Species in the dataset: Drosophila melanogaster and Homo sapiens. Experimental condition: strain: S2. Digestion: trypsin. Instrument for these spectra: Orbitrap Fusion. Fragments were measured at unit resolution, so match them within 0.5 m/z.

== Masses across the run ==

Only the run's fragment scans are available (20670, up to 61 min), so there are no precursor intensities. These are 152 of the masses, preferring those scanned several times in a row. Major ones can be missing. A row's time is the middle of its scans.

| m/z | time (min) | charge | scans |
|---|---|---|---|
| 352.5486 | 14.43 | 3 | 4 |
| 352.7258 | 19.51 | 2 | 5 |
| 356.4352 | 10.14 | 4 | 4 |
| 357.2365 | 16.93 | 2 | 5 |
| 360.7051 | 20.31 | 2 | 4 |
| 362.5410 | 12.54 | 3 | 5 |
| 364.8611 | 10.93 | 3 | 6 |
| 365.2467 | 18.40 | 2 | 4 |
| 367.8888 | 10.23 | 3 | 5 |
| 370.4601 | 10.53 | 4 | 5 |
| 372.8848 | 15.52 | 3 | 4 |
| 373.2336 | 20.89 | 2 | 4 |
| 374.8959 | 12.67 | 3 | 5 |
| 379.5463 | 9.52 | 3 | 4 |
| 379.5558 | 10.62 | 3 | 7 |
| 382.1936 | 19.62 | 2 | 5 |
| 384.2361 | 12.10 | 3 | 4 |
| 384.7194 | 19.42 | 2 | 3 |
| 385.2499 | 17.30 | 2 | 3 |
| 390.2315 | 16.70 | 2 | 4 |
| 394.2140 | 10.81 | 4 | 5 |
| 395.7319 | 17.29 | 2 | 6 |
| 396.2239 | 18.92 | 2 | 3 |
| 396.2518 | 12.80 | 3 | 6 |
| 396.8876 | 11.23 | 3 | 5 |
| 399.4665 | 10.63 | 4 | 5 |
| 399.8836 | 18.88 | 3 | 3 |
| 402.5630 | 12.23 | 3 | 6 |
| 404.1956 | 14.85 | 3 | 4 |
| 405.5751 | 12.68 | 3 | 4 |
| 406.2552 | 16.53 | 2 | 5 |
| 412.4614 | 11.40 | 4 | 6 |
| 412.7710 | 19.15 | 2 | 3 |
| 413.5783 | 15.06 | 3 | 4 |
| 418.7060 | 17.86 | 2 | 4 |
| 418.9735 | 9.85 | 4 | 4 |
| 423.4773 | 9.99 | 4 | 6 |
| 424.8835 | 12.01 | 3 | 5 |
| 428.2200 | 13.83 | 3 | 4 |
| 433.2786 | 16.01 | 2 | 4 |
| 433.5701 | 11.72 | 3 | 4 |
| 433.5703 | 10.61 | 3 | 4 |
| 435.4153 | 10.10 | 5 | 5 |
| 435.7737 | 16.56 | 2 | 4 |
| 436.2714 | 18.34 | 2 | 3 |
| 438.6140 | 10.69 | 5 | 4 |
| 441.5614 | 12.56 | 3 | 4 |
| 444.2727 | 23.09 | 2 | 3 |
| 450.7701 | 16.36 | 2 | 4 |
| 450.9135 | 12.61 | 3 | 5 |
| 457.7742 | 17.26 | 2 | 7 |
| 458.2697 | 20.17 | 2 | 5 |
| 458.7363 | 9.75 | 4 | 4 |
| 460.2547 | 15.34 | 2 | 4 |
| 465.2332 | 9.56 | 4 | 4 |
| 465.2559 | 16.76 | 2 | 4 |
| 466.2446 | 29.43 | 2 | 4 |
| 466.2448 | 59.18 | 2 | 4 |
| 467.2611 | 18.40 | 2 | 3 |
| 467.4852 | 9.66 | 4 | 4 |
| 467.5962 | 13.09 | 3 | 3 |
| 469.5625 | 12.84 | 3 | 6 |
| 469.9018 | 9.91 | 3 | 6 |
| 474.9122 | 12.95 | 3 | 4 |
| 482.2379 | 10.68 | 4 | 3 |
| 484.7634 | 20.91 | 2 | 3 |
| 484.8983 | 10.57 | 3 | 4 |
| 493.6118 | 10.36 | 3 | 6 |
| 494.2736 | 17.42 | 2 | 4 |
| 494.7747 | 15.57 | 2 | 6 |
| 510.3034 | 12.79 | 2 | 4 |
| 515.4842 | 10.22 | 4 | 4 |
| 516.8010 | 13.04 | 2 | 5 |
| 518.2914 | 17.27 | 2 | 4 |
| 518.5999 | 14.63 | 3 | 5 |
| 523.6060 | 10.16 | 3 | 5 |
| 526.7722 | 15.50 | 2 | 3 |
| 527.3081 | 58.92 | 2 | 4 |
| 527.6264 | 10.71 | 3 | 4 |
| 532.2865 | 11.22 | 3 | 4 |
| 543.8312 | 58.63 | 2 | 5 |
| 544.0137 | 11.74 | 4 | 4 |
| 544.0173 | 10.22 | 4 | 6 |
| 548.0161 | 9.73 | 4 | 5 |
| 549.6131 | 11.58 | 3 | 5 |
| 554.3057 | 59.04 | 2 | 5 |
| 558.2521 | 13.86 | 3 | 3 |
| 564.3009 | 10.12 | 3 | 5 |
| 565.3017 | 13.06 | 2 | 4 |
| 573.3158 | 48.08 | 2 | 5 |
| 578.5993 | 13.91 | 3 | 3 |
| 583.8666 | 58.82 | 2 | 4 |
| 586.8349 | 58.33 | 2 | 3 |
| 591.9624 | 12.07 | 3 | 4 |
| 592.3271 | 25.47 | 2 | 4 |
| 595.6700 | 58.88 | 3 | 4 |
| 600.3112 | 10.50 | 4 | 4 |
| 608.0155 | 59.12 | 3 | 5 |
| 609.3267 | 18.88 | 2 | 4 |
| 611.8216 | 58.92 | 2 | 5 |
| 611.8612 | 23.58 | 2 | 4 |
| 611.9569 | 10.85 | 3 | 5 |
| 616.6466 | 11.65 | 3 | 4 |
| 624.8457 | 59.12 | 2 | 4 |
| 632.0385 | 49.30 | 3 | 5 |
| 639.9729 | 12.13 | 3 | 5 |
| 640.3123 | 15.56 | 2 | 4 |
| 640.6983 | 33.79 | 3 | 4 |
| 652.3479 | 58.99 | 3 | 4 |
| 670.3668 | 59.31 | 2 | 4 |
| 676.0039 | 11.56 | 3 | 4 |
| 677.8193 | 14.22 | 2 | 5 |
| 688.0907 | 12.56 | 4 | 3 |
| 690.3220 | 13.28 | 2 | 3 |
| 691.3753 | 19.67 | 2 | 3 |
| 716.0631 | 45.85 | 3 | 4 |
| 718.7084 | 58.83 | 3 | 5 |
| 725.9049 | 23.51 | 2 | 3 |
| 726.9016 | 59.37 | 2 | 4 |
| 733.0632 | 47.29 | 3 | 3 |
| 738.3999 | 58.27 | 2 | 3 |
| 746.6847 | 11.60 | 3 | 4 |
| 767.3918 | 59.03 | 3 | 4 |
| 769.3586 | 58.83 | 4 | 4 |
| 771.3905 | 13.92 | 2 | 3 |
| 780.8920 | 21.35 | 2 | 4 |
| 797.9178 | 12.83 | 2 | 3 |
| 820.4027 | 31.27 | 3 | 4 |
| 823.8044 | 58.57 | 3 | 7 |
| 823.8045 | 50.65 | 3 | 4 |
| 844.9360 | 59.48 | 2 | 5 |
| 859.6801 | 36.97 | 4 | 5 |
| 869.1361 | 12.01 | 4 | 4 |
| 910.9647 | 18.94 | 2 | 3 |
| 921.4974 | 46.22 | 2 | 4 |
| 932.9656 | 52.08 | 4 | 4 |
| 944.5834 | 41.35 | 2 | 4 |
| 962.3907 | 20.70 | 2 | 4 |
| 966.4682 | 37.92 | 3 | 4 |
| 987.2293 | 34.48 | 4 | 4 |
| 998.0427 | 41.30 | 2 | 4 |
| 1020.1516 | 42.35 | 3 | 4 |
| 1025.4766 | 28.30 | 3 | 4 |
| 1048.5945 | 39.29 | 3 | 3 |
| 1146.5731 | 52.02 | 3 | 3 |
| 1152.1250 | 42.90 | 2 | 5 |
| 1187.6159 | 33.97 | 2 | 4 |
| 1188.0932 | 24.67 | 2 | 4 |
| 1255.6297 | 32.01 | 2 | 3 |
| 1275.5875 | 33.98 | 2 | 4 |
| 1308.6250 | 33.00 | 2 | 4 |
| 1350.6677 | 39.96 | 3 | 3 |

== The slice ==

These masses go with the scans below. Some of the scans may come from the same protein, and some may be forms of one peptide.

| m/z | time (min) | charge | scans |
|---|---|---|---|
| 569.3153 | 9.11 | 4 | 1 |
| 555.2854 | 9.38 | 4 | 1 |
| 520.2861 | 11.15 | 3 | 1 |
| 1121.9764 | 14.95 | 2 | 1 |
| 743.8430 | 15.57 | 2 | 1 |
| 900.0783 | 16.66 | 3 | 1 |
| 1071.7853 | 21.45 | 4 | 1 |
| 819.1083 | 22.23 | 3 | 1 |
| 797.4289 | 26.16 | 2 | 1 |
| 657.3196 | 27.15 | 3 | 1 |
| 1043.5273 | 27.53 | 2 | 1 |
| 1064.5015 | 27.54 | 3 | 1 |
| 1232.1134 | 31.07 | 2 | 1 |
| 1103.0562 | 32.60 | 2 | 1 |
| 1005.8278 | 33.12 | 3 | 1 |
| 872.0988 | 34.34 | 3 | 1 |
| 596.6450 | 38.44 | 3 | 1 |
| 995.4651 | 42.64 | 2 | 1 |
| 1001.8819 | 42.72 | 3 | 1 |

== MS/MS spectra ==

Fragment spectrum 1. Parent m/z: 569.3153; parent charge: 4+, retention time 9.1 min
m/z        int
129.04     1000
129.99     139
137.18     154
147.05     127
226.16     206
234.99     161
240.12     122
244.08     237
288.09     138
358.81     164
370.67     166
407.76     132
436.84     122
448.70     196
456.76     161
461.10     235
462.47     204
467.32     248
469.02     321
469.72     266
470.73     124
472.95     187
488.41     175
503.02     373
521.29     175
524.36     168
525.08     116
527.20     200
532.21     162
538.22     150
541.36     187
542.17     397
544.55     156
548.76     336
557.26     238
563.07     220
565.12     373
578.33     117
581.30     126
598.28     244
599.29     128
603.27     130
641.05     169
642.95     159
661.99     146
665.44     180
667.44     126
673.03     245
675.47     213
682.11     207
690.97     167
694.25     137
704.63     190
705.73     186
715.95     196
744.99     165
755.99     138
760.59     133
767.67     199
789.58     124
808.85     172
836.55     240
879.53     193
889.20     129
Call: KKPEEKPIKEEPNEEPKPK
Estimated probability: 0.75
Protein: Uncharacterized protein, isoform B (BEST:LD19244, Q9VID9), if the peptide is right
Fragment annotation: 147.05 is y1; 244.08 is y2; 469.02 is y4; 598.28 is y5; 370.67 is b6 2+; 581.30 is y5-NH3; 240.12 is b2-NH3; 129.04 is y1-H2O or b2 2+; 565.12 is p-H2O 4+; 599.29 is y5 iso1

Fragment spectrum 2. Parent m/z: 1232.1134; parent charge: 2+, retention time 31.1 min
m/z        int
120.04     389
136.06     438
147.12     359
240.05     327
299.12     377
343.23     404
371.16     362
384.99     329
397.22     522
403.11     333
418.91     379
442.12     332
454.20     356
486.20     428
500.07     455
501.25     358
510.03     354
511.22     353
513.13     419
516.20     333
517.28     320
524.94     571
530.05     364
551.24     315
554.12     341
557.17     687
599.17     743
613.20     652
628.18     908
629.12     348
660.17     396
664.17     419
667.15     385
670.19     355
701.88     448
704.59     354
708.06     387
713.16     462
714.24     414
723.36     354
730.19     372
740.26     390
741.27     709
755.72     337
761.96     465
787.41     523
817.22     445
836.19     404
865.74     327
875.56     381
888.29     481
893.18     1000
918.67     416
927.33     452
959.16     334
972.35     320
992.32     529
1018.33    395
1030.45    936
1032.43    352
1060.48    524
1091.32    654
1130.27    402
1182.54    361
Call: AAADLDALFATPSGAVVGAGSSANAMK
Estimated probability: 0.99
Protein: MPN domain-containing protein CG4751 (CG4751, Q9VKJ1)
Fragment annotation: 147.12 is y1; 836.19 is y9; 893.18 is y10; 992.32 is y11; 1091.32 is y12; 442.12 is b5; 557.17 is b6; 628.18 is b7; 741.27 is b8; 888.29 is b9; 1060.48 is b11; 120.04 is imm. F; 629.12 is b7 iso1

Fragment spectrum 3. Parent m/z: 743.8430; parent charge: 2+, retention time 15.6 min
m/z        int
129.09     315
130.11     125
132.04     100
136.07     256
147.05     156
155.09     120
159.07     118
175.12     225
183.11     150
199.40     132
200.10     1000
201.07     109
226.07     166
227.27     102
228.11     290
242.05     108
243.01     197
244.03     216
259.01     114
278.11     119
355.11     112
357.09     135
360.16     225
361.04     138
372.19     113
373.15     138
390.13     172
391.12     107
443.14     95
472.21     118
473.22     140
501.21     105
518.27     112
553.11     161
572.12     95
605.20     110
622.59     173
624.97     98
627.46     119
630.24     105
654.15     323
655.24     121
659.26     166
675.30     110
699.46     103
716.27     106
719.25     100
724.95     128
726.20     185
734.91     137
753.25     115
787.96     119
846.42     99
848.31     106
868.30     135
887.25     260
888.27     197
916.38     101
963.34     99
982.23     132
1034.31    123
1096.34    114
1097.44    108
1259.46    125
Call: NIYNNDVTYNEK
Estimated probability: 0.99
Protein: MPN domain-containing protein CG4751 (CG4751, Q9VKJ1)
Fragment annotation: 147.05 is y1; 390.13 is y3; 553.11 is y4; 654.15 is y5; 753.25 is y6; 868.30 is y7; 982.23 is y8; 1096.34 is y9; 1259.46 is y10; 630.24 is y10 2+; 228.11 is b2; 391.12 is b3; 129.09 is y1-H2O; 259.01 is y2-NH3; 716.27 is b6-H2O; 916.38 is b8-H2O; 200.10 is a2; 373.15 is b3-H2O or y3-NH3; 734.91 is p-H2O 2+; 136.07 is imm. Y; 655.24 is y5 iso1

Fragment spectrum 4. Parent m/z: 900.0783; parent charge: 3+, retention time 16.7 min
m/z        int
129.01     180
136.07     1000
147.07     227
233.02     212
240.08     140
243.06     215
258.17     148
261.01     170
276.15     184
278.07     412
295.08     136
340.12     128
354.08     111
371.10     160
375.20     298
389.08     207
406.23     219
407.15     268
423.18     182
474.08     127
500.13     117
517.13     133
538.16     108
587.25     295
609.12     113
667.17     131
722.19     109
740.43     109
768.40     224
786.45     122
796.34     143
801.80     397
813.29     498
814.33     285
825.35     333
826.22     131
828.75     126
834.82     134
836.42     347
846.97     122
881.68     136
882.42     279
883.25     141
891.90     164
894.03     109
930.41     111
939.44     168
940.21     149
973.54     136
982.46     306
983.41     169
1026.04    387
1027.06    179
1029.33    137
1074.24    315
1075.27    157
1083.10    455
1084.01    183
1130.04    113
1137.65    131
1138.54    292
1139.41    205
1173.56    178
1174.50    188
Call: YNQQNSSNLNAC(+57.02)MGSTDPNKVVEK
Estimated probability: 0.99
Protein: GEO05313p1 (Dmel\CG1943, Q9VI56)
Fragment annotation: 147.07 is y1; 276.15 is y2; 375.20 is y3; 813.29 is y7; 1173.56 is y11; 587.25 is y11 2+; 768.40 is y14 2+; 825.35 is y15 2+; 882.42 is y16 2+; 939.44 is y17 2+; 982.46 is y18 2+; 1026.04 is y19 2+; 1083.10 is y20 2+; 278.07 is b2; 406.23 is b3; 258.17 is y2-H2O; 973.54 is y18-H2O 2+; 389.08 is b3-NH3; 517.13 is b4-NH3; 894.03 is p-H2O 3+; 136.07 is imm. Y; 814.33 is y7 iso1

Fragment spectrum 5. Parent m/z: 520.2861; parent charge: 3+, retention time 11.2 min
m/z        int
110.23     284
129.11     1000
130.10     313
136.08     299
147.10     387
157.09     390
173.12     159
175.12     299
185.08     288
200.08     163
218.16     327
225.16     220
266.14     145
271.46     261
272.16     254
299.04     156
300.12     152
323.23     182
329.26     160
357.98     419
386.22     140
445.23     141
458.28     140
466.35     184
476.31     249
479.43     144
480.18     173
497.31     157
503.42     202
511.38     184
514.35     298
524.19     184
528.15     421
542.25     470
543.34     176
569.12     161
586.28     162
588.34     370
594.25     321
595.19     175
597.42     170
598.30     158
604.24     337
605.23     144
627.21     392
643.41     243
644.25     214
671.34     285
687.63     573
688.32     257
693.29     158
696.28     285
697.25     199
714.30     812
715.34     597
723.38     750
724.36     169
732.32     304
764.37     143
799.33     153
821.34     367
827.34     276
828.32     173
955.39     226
Call: IREEVSIQKEEAK
Estimated probability: 0.99
Protein: GEO05313p1 (Dmel\CG1943, Q9VI56)
Fragment annotation: 147.10 is y1; 218.16 is y2; 476.31 is y4; 604.24 is y5; 732.32 is y6; 723.38 is y12 2+; 528.15 is b4; 627.21 is b5; 714.30 is b6; 357.98 is b6 2+; 827.34 is b7; 955.39 is b8; 542.25 is b9 2+; 671.34 is b11 2+; 129.11 is y1-H2O; 586.28 is y5-H2O; 200.08 is y2-H2O or b3 2+; 514.35 is p-H2O 3+; 605.23 is y5 iso1; 828.32 is b7 iso1

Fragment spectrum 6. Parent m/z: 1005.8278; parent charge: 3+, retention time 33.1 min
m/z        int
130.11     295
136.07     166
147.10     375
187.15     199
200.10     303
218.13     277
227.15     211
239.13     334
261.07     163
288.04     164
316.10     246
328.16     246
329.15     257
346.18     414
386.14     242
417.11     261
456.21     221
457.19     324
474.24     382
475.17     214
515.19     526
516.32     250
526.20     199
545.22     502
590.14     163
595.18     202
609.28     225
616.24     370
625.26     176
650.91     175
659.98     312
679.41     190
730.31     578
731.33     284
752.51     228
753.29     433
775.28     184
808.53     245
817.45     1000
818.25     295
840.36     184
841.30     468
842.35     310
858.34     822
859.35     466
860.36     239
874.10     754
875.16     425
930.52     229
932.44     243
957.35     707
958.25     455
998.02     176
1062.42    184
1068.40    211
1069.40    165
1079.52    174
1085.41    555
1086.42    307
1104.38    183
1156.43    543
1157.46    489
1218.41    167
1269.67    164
Call: THFEPYVDDLTGEEILAQVQNAAQQAK
Estimated probability: 0.99
Protein: Bromodomain containing 7/9 (Brd7-9, Q9VLX2)
Fragment annotation: 147.10 is y1; 218.13 is y2; 346.18 is y3; 474.24 is y4; 545.22 is y5; 616.24 is y6; 730.31 is y7; 858.34 is y8; 957.35 is y9; 1085.41 is y10; 1156.43 is y11; 1269.67 is y12; 239.13 is b2; 386.14 is b3; 515.19 is b4; 775.28 is b6; 1104.38 is b9; 609.28 is b10 2+; 659.98 is b11 2+; 753.29 is b13 2+; 817.45 is b14 2+; 874.10 is b15 2+; 930.52 is b16 2+; 1079.52 is b19 2+; 200.10 is y2-H2O; 328.16 is y3-H2O; 329.15 is y3-NH3; 456.21 is y4-H2O; 1068.40 is y10-NH3; 1062.42 is y20-H2O 2+; 808.53 is b14-H2O 2+; 840.36 is y8-H2O or y16-H2O 2+; 136.07 is imm. Y; 731.33 is y7 iso1; 859.35 is y8 iso1; 958.25 is y9 iso1; 1069.40 is y10-NH3 iso1; 1086.42 is y10 iso1; 1157.46 is y11 iso1

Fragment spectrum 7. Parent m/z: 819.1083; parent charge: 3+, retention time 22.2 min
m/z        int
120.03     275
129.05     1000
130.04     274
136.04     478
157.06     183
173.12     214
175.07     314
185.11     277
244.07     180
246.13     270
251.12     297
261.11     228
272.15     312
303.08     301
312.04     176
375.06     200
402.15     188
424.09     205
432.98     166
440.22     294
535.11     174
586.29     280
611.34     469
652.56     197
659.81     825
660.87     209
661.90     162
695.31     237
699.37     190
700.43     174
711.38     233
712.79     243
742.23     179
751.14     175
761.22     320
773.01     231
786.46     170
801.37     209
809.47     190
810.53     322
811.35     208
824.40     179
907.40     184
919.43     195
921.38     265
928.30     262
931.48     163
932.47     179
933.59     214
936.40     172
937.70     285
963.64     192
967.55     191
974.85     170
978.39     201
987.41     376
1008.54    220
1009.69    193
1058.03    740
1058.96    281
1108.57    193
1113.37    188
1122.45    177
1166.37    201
Call: VLKPPGGGHTNIFSEPDVAVPAPR
Estimated probability: 0.99
Protein: GEO05313p1 (Dmel\CG1943, Q9VI56)
Fragment annotation: 175.07 is y1; 272.15 is y2; 440.22 is y4; 824.40 is y8; 921.38 is y9; 699.37 is y13 2+; 932.47 is y18 2+; 1058.03 is y21 2+; 586.29 is b12 2+; 659.81 is b13 2+; 1008.54 is b20 2+; 761.22 is b23 3+; 157.06 is y1-H2O; 185.11 is a2; 120.03 is imm. F

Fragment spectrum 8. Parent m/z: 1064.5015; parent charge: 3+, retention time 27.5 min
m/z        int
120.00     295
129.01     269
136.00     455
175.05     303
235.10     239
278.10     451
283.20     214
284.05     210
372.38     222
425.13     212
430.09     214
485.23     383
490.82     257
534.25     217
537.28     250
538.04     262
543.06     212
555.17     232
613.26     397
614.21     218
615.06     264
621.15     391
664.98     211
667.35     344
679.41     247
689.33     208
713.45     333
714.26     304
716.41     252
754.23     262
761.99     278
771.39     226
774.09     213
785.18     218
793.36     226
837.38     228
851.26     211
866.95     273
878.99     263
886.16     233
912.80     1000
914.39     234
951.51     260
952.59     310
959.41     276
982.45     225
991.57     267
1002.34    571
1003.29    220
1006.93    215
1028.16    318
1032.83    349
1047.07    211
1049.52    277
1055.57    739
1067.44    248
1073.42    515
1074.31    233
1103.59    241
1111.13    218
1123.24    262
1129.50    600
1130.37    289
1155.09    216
Call: YNFSAVDLAISSVPSNTPSPAPSDGSSGSSHR
Estimated probability: 0.90
Protein: MPN domain-containing protein CG4751 (CG4751, Q9VKJ1)
Fragment annotation: 175.05 is y1; 543.06 is y5; 774.09 is y8; 1073.42 is y11; 537.28 is y11 2+; 621.15 is y13 2+; 713.45 is y15 2+; 912.80 is y19 2+; 1049.52 is y22 2+; 278.10 is b2; 425.13 is b3; 959.41 is y10-NH3; 120.00 is imm. F; 136.00 is imm. Y; 1074.31 is y11 iso1

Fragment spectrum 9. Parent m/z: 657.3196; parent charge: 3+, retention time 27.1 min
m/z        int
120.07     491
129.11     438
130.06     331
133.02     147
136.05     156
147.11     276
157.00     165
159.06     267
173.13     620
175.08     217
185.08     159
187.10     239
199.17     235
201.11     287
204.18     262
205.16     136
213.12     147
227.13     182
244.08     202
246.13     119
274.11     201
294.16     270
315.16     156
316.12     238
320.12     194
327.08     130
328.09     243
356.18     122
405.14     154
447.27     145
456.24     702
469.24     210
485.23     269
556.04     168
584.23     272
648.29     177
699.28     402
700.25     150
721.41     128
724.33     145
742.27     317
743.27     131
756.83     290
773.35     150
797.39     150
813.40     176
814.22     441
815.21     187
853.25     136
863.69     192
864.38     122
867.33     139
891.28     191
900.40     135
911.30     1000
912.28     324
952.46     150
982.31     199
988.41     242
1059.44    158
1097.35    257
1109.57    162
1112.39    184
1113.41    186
Call: KQVISWMDAPDDVYFR
Estimated probability: 0.99
Protein: Metastasis-associated protein MTA3 (MTA1-like, A0A0B4KG70)
Fragment annotation: 175.08 is y1; 485.23 is y3; 584.23 is y4; 699.28 is y5; 814.22 is y6; 911.30 is y7; 456.24 is y7 2+; 982.31 is y8; 1097.35 is y9; 129.11 is b2 2+; 356.18 is b3; 469.24 is b4; 742.27 is b6; 988.41 is b8; 1059.44 is b9; 157.00 is y1-H2O; 724.33 is b6-H2O; 328.09 is a3; 120.07 is imm. F; 136.05 is imm. Y; 159.06 is imm. W; 700.25 is y5 iso1; 815.21 is y6 iso1; 912.28 is y7 iso1

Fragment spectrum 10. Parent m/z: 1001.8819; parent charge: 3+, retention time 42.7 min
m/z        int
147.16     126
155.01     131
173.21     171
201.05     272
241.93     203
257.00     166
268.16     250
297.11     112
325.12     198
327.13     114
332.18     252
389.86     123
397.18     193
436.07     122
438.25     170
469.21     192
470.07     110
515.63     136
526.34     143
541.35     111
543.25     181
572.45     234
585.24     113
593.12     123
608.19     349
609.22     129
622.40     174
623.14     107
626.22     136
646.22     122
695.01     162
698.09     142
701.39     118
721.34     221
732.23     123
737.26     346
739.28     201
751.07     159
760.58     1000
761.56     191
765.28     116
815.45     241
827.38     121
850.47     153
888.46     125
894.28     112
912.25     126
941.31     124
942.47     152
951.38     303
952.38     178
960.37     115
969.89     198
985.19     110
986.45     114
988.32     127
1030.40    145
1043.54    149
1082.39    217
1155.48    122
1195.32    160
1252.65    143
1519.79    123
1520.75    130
Call: TVTLQTLMAANVLQPGLGLMTIEYLGQK
Estimated probability: 0.99
Protein: MPN domain-containing protein CG4751 (CG4751, Q9VKJ1)
Fragment annotation: 147.16 is y1; 332.18 is y3; 608.19 is y5; 737.26 is y6; 850.47 is y7; 951.38 is y8; 1082.39 is y9; 1252.65 is y11; 1519.79 is y14; 760.58 is y14 2+; 201.05 is b2; 543.25 is b5; 888.46 is b8; 1030.40 is b10; 815.45 is y15-H2O 2+; 397.18 is b4-H2O; 626.22 is b6-H2O; 739.28 is b7-H2O; 942.47 is b9-NH3; 609.22 is y5 iso1; 952.38 is y8 iso1; 1520.75 is y14 iso1

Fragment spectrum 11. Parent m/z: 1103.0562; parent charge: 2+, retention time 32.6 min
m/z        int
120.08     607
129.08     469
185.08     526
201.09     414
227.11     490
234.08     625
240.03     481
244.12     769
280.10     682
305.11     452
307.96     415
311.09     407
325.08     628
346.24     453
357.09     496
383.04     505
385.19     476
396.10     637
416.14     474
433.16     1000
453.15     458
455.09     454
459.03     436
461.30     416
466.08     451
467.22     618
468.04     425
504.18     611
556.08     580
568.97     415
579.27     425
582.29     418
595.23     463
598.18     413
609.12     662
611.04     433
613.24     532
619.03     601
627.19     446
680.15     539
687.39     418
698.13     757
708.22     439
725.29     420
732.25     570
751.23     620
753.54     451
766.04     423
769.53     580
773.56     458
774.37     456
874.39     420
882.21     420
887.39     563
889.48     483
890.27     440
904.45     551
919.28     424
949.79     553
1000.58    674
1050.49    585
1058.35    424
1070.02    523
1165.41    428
Call: SSPAAAAAAALSADYNNLIQASK
Estimated probability: 0.99
Protein: MPN domain-containing protein CG4751 (CG4751, Q9VKJ1)
Fragment annotation: 234.08 is y2; 305.11 is y3; 433.16 is y4; 887.39 is y8; 1050.49 is y9; 1165.41 is y10; 556.08 is b7; 627.19 is b8; 698.13 is b9; 129.08 is y1-H2O; 325.08 is b4-H2O; 396.10 is b5-H2O; 244.12 is a3

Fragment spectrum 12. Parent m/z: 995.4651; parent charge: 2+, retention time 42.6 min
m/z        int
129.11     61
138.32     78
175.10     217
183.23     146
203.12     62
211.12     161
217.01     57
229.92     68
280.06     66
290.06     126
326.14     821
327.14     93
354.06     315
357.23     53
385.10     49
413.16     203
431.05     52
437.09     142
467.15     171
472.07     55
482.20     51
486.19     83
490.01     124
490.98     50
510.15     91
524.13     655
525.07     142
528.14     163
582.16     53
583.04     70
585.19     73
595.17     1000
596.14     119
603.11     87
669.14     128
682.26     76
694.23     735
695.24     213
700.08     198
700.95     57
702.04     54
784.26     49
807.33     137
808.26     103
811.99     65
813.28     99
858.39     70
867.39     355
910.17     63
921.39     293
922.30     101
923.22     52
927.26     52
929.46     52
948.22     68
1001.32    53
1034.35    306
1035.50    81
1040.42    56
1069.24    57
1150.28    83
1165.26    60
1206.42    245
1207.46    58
Call: C(+39.99)LPLDSDGDLNIVASFDR
Estimated probability: 0.70
Protein: Retinoblastoma-binding protein 5 homolog (Rbbp5, Q9VPH8), if the peptide is right
Fragment annotation: 175.10 is y1; 290.06 is y2; 437.09 is y3; 524.13 is y4; 595.17 is y5; 694.23 is y6; 807.33 is y7; 921.39 is y8; 1034.35 is y9; 1206.42 is y11; 867.39 is y16 2+; 354.06 is b3; 467.15 is b4; 582.16 is b5; 669.14 is b6; 784.26 is b7; 1069.24 is b10; 326.14 is a3; 813.28 is a8; 525.07 is y4 iso1; 596.14 is y5 iso1; 695.24 is y6 iso1; 922.30 is y8 iso1; 1035.50 is y9 iso1; 1207.46 is y11 iso1

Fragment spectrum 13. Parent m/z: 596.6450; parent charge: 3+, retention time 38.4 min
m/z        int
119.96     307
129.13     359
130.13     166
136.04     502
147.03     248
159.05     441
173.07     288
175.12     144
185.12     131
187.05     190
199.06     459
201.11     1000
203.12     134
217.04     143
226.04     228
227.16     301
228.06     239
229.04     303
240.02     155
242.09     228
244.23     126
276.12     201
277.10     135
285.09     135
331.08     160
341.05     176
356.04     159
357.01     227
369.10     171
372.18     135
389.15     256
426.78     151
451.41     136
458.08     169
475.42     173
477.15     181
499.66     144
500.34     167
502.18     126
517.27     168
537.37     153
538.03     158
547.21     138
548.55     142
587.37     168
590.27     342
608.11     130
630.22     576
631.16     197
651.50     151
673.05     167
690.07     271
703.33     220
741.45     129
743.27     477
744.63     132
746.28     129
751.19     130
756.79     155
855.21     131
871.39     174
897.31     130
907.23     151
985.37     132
Call: DIQSDMLNQLLQLEK
Estimated probability: 0.99
Protein: MPN domain-containing protein CG4751 (CG4751, Q9VKJ1)
Fragment annotation: 147.03 is y1; 276.12 is y2; 389.15 is y3; 517.27 is y4; 630.22 is y5; 743.27 is y6; 871.39 is y7; 985.37 is y8; 229.04 is b2; 357.01 is b3; 690.07 is b6; 756.79 is b13 2+; 129.13 is y1-H2O; 201.11 is a2; 372.18 is y6 2+ or y3-NH3; 673.05 is y11 2+ or b6-NH3; 631.16 is y5 iso1

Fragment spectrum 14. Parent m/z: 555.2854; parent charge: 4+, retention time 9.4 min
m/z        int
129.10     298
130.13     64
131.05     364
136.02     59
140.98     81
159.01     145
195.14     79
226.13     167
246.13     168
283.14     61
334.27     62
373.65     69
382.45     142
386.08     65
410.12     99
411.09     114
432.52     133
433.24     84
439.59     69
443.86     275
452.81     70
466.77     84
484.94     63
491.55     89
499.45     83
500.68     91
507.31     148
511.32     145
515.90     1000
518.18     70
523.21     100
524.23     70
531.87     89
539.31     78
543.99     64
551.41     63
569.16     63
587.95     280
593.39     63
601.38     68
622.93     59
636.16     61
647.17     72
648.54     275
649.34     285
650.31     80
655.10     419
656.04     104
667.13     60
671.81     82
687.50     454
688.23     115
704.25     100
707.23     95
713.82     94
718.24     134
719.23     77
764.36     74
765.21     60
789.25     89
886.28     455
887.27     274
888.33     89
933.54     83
Call: SAPPSQPKEPANKPAATNGEAR
Estimated probability: 0.99
Protein: GEO05313p1 (Dmel\CG1943, Q9VI56)
Fragment annotation: 246.13 is y2; 718.24 is y7; 789.25 is y8; 886.28 is y9; 443.86 is y9 2+; 713.82 is y14 2+; 933.54 is y18 2+; 655.10 is y19 3+; 687.50 is y20 3+; 159.01 is b2; 667.13 is b13 2+; 140.98 is b2-H2O; 131.05 is a2; 719.23 is y7 iso1; 887.27 is y9 iso1

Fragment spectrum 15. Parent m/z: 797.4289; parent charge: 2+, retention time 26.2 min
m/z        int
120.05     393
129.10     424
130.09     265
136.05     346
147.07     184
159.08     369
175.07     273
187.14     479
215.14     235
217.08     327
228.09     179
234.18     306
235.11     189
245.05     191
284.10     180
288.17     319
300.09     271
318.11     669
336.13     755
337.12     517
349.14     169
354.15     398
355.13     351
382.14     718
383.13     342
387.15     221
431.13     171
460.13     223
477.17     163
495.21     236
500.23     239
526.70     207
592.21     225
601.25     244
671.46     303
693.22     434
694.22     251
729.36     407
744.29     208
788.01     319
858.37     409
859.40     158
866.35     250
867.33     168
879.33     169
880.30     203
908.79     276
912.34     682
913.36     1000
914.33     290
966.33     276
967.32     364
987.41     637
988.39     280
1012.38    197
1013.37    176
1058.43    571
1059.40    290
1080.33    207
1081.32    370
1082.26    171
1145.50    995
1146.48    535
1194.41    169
Call: FSTLSAEETQLVLR
Estimated probability: 0.99
Protein: Bromodomain containing 7/9 (Brd7-9, Q9VLX2)
Fragment annotation: 175.07 is y1; 288.17 is y2; 387.15 is y3; 500.23 is y4; 729.36 is y6; 858.37 is y7; 987.41 is y8; 1058.43 is y9; 1145.50 is y10; 336.13 is b3; 966.33 is b9; 217.08 is b2-H2O; 318.11 is b3-H2O; 431.13 is b4-H2O; 788.01 is p-H2O 2+; 859.40 is y7 iso1; 988.39 is y8 iso1; 1059.40 is y9 iso1; 1146.48 is y10 iso1

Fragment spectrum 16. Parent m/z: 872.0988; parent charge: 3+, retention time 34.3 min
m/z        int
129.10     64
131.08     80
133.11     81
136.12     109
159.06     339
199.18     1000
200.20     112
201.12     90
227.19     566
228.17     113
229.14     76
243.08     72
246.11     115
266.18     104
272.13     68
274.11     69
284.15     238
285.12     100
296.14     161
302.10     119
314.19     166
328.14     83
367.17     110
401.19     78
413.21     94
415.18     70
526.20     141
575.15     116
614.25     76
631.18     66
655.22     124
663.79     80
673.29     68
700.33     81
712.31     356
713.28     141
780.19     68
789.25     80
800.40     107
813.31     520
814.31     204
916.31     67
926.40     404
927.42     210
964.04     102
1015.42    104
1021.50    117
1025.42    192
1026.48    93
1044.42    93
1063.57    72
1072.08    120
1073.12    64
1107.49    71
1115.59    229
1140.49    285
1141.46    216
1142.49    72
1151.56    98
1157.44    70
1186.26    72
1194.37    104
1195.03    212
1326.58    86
Call: LLSASTDNNVC(+57.02)IWDVLTGELEHK
Estimated probability: 0.99
Protein: Retinoblastoma-binding protein 5 homolog (Rbbp5, Q9VPH8)
Fragment annotation: 284.15 is y2; 413.21 is y3; 526.20 is y4; 655.22 is y5; 328.14 is y5 2+; 712.31 is y6; 813.31 is y7; 926.40 is y8; 1025.42 is y9; 1140.49 is y10; 1326.58 is y11; 663.79 is y11 2+; 800.40 is y13 2+; 964.04 is y16 2+; 1021.50 is y17 2+; 1072.08 is y18 2+; 1115.59 is y19 2+; 1195.03 is y21 2+; 227.19 is b2; 314.19 is b3; 916.31 is b9; 1015.42 is b10; 129.10 is y1-H2O; 296.14 is b3-H2O; 367.17 is b4-H2O; 199.18 is a2; 159.06 is imm. W; 713.28 is y6 iso1; 814.31 is y7 iso1; 927.42 is y8 iso1; 1026.48 is y9 iso1; 1141.46 is y10 iso1

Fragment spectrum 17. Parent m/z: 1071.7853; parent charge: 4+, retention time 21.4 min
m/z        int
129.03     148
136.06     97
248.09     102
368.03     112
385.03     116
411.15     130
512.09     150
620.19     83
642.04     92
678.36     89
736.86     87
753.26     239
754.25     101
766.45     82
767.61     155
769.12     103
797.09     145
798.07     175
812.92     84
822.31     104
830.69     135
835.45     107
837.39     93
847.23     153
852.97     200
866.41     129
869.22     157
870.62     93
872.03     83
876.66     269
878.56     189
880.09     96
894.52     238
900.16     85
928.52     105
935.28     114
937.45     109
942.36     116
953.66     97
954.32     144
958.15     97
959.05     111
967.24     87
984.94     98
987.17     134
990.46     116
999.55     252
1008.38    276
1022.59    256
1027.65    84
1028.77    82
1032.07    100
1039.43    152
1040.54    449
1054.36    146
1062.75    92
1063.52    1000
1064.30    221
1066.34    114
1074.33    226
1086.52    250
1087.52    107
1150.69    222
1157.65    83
Call: KQQQLQQQQHQQQQQQQQQQAAAQADYTALLQTYTK
Estimated probability: 0.99
Protein: MPN domain-containing protein CG4751 (CG4751, Q9VKJ1)
Fragment annotation: 248.09 is y2; 411.15 is y3; 512.09 is y4; 753.26 is y6; 866.41 is y7; 937.45 is y8; 385.03 is b3; 766.45 is b12 2+; 830.69 is b13 2+; 1150.69 is b18 2+; 129.03 is y1-H2O or b2 2+; 136.06 is imm. Y; 754.25 is y6 iso1

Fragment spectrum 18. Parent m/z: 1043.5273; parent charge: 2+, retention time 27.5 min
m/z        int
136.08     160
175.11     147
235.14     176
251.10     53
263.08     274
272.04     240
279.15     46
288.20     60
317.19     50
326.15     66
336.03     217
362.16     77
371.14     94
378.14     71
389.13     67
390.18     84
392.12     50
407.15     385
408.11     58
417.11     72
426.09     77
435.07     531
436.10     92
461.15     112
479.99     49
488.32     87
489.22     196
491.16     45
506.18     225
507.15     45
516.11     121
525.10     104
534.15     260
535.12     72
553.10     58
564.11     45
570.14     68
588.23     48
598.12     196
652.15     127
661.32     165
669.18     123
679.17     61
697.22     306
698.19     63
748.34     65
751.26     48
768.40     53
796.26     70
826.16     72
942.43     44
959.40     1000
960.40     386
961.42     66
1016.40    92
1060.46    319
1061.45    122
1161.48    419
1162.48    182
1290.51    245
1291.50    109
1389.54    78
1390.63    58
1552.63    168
Call: VGDYVYVETTPNSPYLIR
Estimated probability: 0.99
Protein: Metastasis-associated protein MTA3 (MTA1-like, A0A0B4KG70)
Fragment annotation: 175.11 is y1; 288.20 is y2; 564.11 is y4; 661.32 is y5; 748.34 is y6; 959.40 is y8; 1060.46 is y9; 1161.48 is y10; 1290.51 is y11; 1389.54 is y12; 1552.63 is y13; 272.04 is b3; 435.07 is b4; 534.15 is b5; 697.22 is b6; 796.26 is b7; 942.43 is y8-NH3; 417.11 is b4-H2O; 516.11 is b5-H2O; 679.17 is b6-H2O; 407.15 is a4; 506.18 is a5; 669.18 is a6; 136.08 is imm. Y; 436.10 is b4 iso1; 535.12 is b5 iso1; 698.19 is b6 iso1; 960.40 is y8 iso1; 1061.45 is y9 iso1; 1162.48 is y10 iso1; 1291.50 is y11 iso1; 1390.63 is y12 iso1

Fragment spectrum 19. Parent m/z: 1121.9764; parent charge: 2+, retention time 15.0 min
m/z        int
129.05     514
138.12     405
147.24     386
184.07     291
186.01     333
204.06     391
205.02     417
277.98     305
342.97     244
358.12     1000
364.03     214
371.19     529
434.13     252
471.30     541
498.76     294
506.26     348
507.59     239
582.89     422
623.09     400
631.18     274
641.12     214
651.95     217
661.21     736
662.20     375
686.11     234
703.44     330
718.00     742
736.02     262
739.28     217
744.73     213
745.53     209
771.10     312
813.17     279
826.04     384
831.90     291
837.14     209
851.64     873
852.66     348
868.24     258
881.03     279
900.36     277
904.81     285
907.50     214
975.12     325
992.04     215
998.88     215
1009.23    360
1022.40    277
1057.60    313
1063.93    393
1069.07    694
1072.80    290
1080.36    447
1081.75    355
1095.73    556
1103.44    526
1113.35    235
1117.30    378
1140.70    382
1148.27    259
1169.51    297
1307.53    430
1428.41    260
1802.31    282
Call: YNQQNSSNLNAC(+57.02)MGSTDPNK
Estimated probability: 0.90
Protein: GEO05313p1 (Dmel\CG1943, Q9VI56)
Fragment annotation: 358.12 is y3; 661.21 is y6; 1009.23 is y9; 1080.36 is y10; 1307.53 is y12; 277.98 is b2; 129.05 is y1-H2O; 631.18 is b5-NH3; 662.20 is y6 iso1

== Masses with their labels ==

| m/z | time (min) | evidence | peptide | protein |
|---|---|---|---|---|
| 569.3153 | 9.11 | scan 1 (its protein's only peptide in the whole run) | KKPEEKPIKEEPNEEPKPK (uncertain) | Uncharacterized protein, isoform B (Q9VID9), if the peptide is right (rests on one peptide) |
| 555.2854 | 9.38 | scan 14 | SAPPSQPKEPANKPAATNGEAR | GEO05313p1 (Q9VI56) |
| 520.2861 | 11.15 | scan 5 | IREEVSIQKEEAK | GEO05313p1 (Q9VI56) |
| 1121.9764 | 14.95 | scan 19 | YNQQNSSNLNAC(+57.02)MGSTDPNK | GEO05313p1 (Q9VI56) |
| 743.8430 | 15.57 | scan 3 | NIYNNDVTYNEK | CG4751 |
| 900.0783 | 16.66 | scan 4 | YNQQNSSNLNAC(+57.02)MGSTDPNKVVEK | GEO05313p1 (Q9VI56) |
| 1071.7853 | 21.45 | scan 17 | KQQQLQQQQHQQQQQQQQQQAAAQADYTALLQTYTK | CG4751 |
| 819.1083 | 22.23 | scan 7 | VLKPPGGGHTNIFSEPDVAVPAPR | GEO05313p1 (Q9VI56) |
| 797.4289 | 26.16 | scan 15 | FSTLSAEETQLVLR | Brd7-9 |
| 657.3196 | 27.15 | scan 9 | KQVISWMDAPDDVYFR | MTA1-like |
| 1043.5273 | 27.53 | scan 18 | VGDYVYVETTPNSPYLIR | MTA1-like |
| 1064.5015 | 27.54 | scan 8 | YNFSAVDLAISSVPSNTPSPAPSDGSSGSSHR | CG4751 |
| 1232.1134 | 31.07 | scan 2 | AAADLDALFATPSGAVVGAGSSANAMK | CG4751 |
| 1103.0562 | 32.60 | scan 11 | SSPAAAAAAALSADYNNLIQASK | CG4751 |
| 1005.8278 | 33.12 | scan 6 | THFEPYVDDLTGEEILAQVQNAAQQAK | Brd7-9 |
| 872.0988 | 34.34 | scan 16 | LLSASTDNNVC(+57.02)IWDVLTGELEHK | Rbbp5 |
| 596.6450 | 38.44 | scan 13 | DIQSDMLNQLLQLEK | CG4751 |
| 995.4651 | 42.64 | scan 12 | C(+39.99)LPLDSDGDLNIVASFDR (uncertain) | Rbbp5, if the peptide is right |
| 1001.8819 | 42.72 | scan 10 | TVTLQTLMAANVLQPGLGLMTIEYLGQK | CG4751 |

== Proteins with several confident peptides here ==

- Scans 2, 3, 8, 10, 11, 13 and 17: 7 peptides of MPN domain-containing protein CG4751 (CG4751, Q9VKJ1). These scans cover residues 127-154, 475-486, 974-996, 1047-1082, 1132-1146, 1161-1187 and 1320-1351 of its 1412 residues.
- Scans 4, 5, 7, 14 and 19: 5 peptides of GEO05313p1 (Dmel\CG1943, Q9VI56). These scans cover residues 20-43 and 46-104 of its 118 residues.
- Scans 6 and 15: 2 peptides of Bromodomain containing 7/9 (Brd7-9, Q9VLX2). These scans cover residues 451-477 and 566-579 of its 861 residues.
- Scans 9 and 18: 2 peptides of Metastasis-associated protein MTA3 (MTA1-like, A0A0B4KG70). These scans cover residues 8-25 and 815-830 of its 922 residues.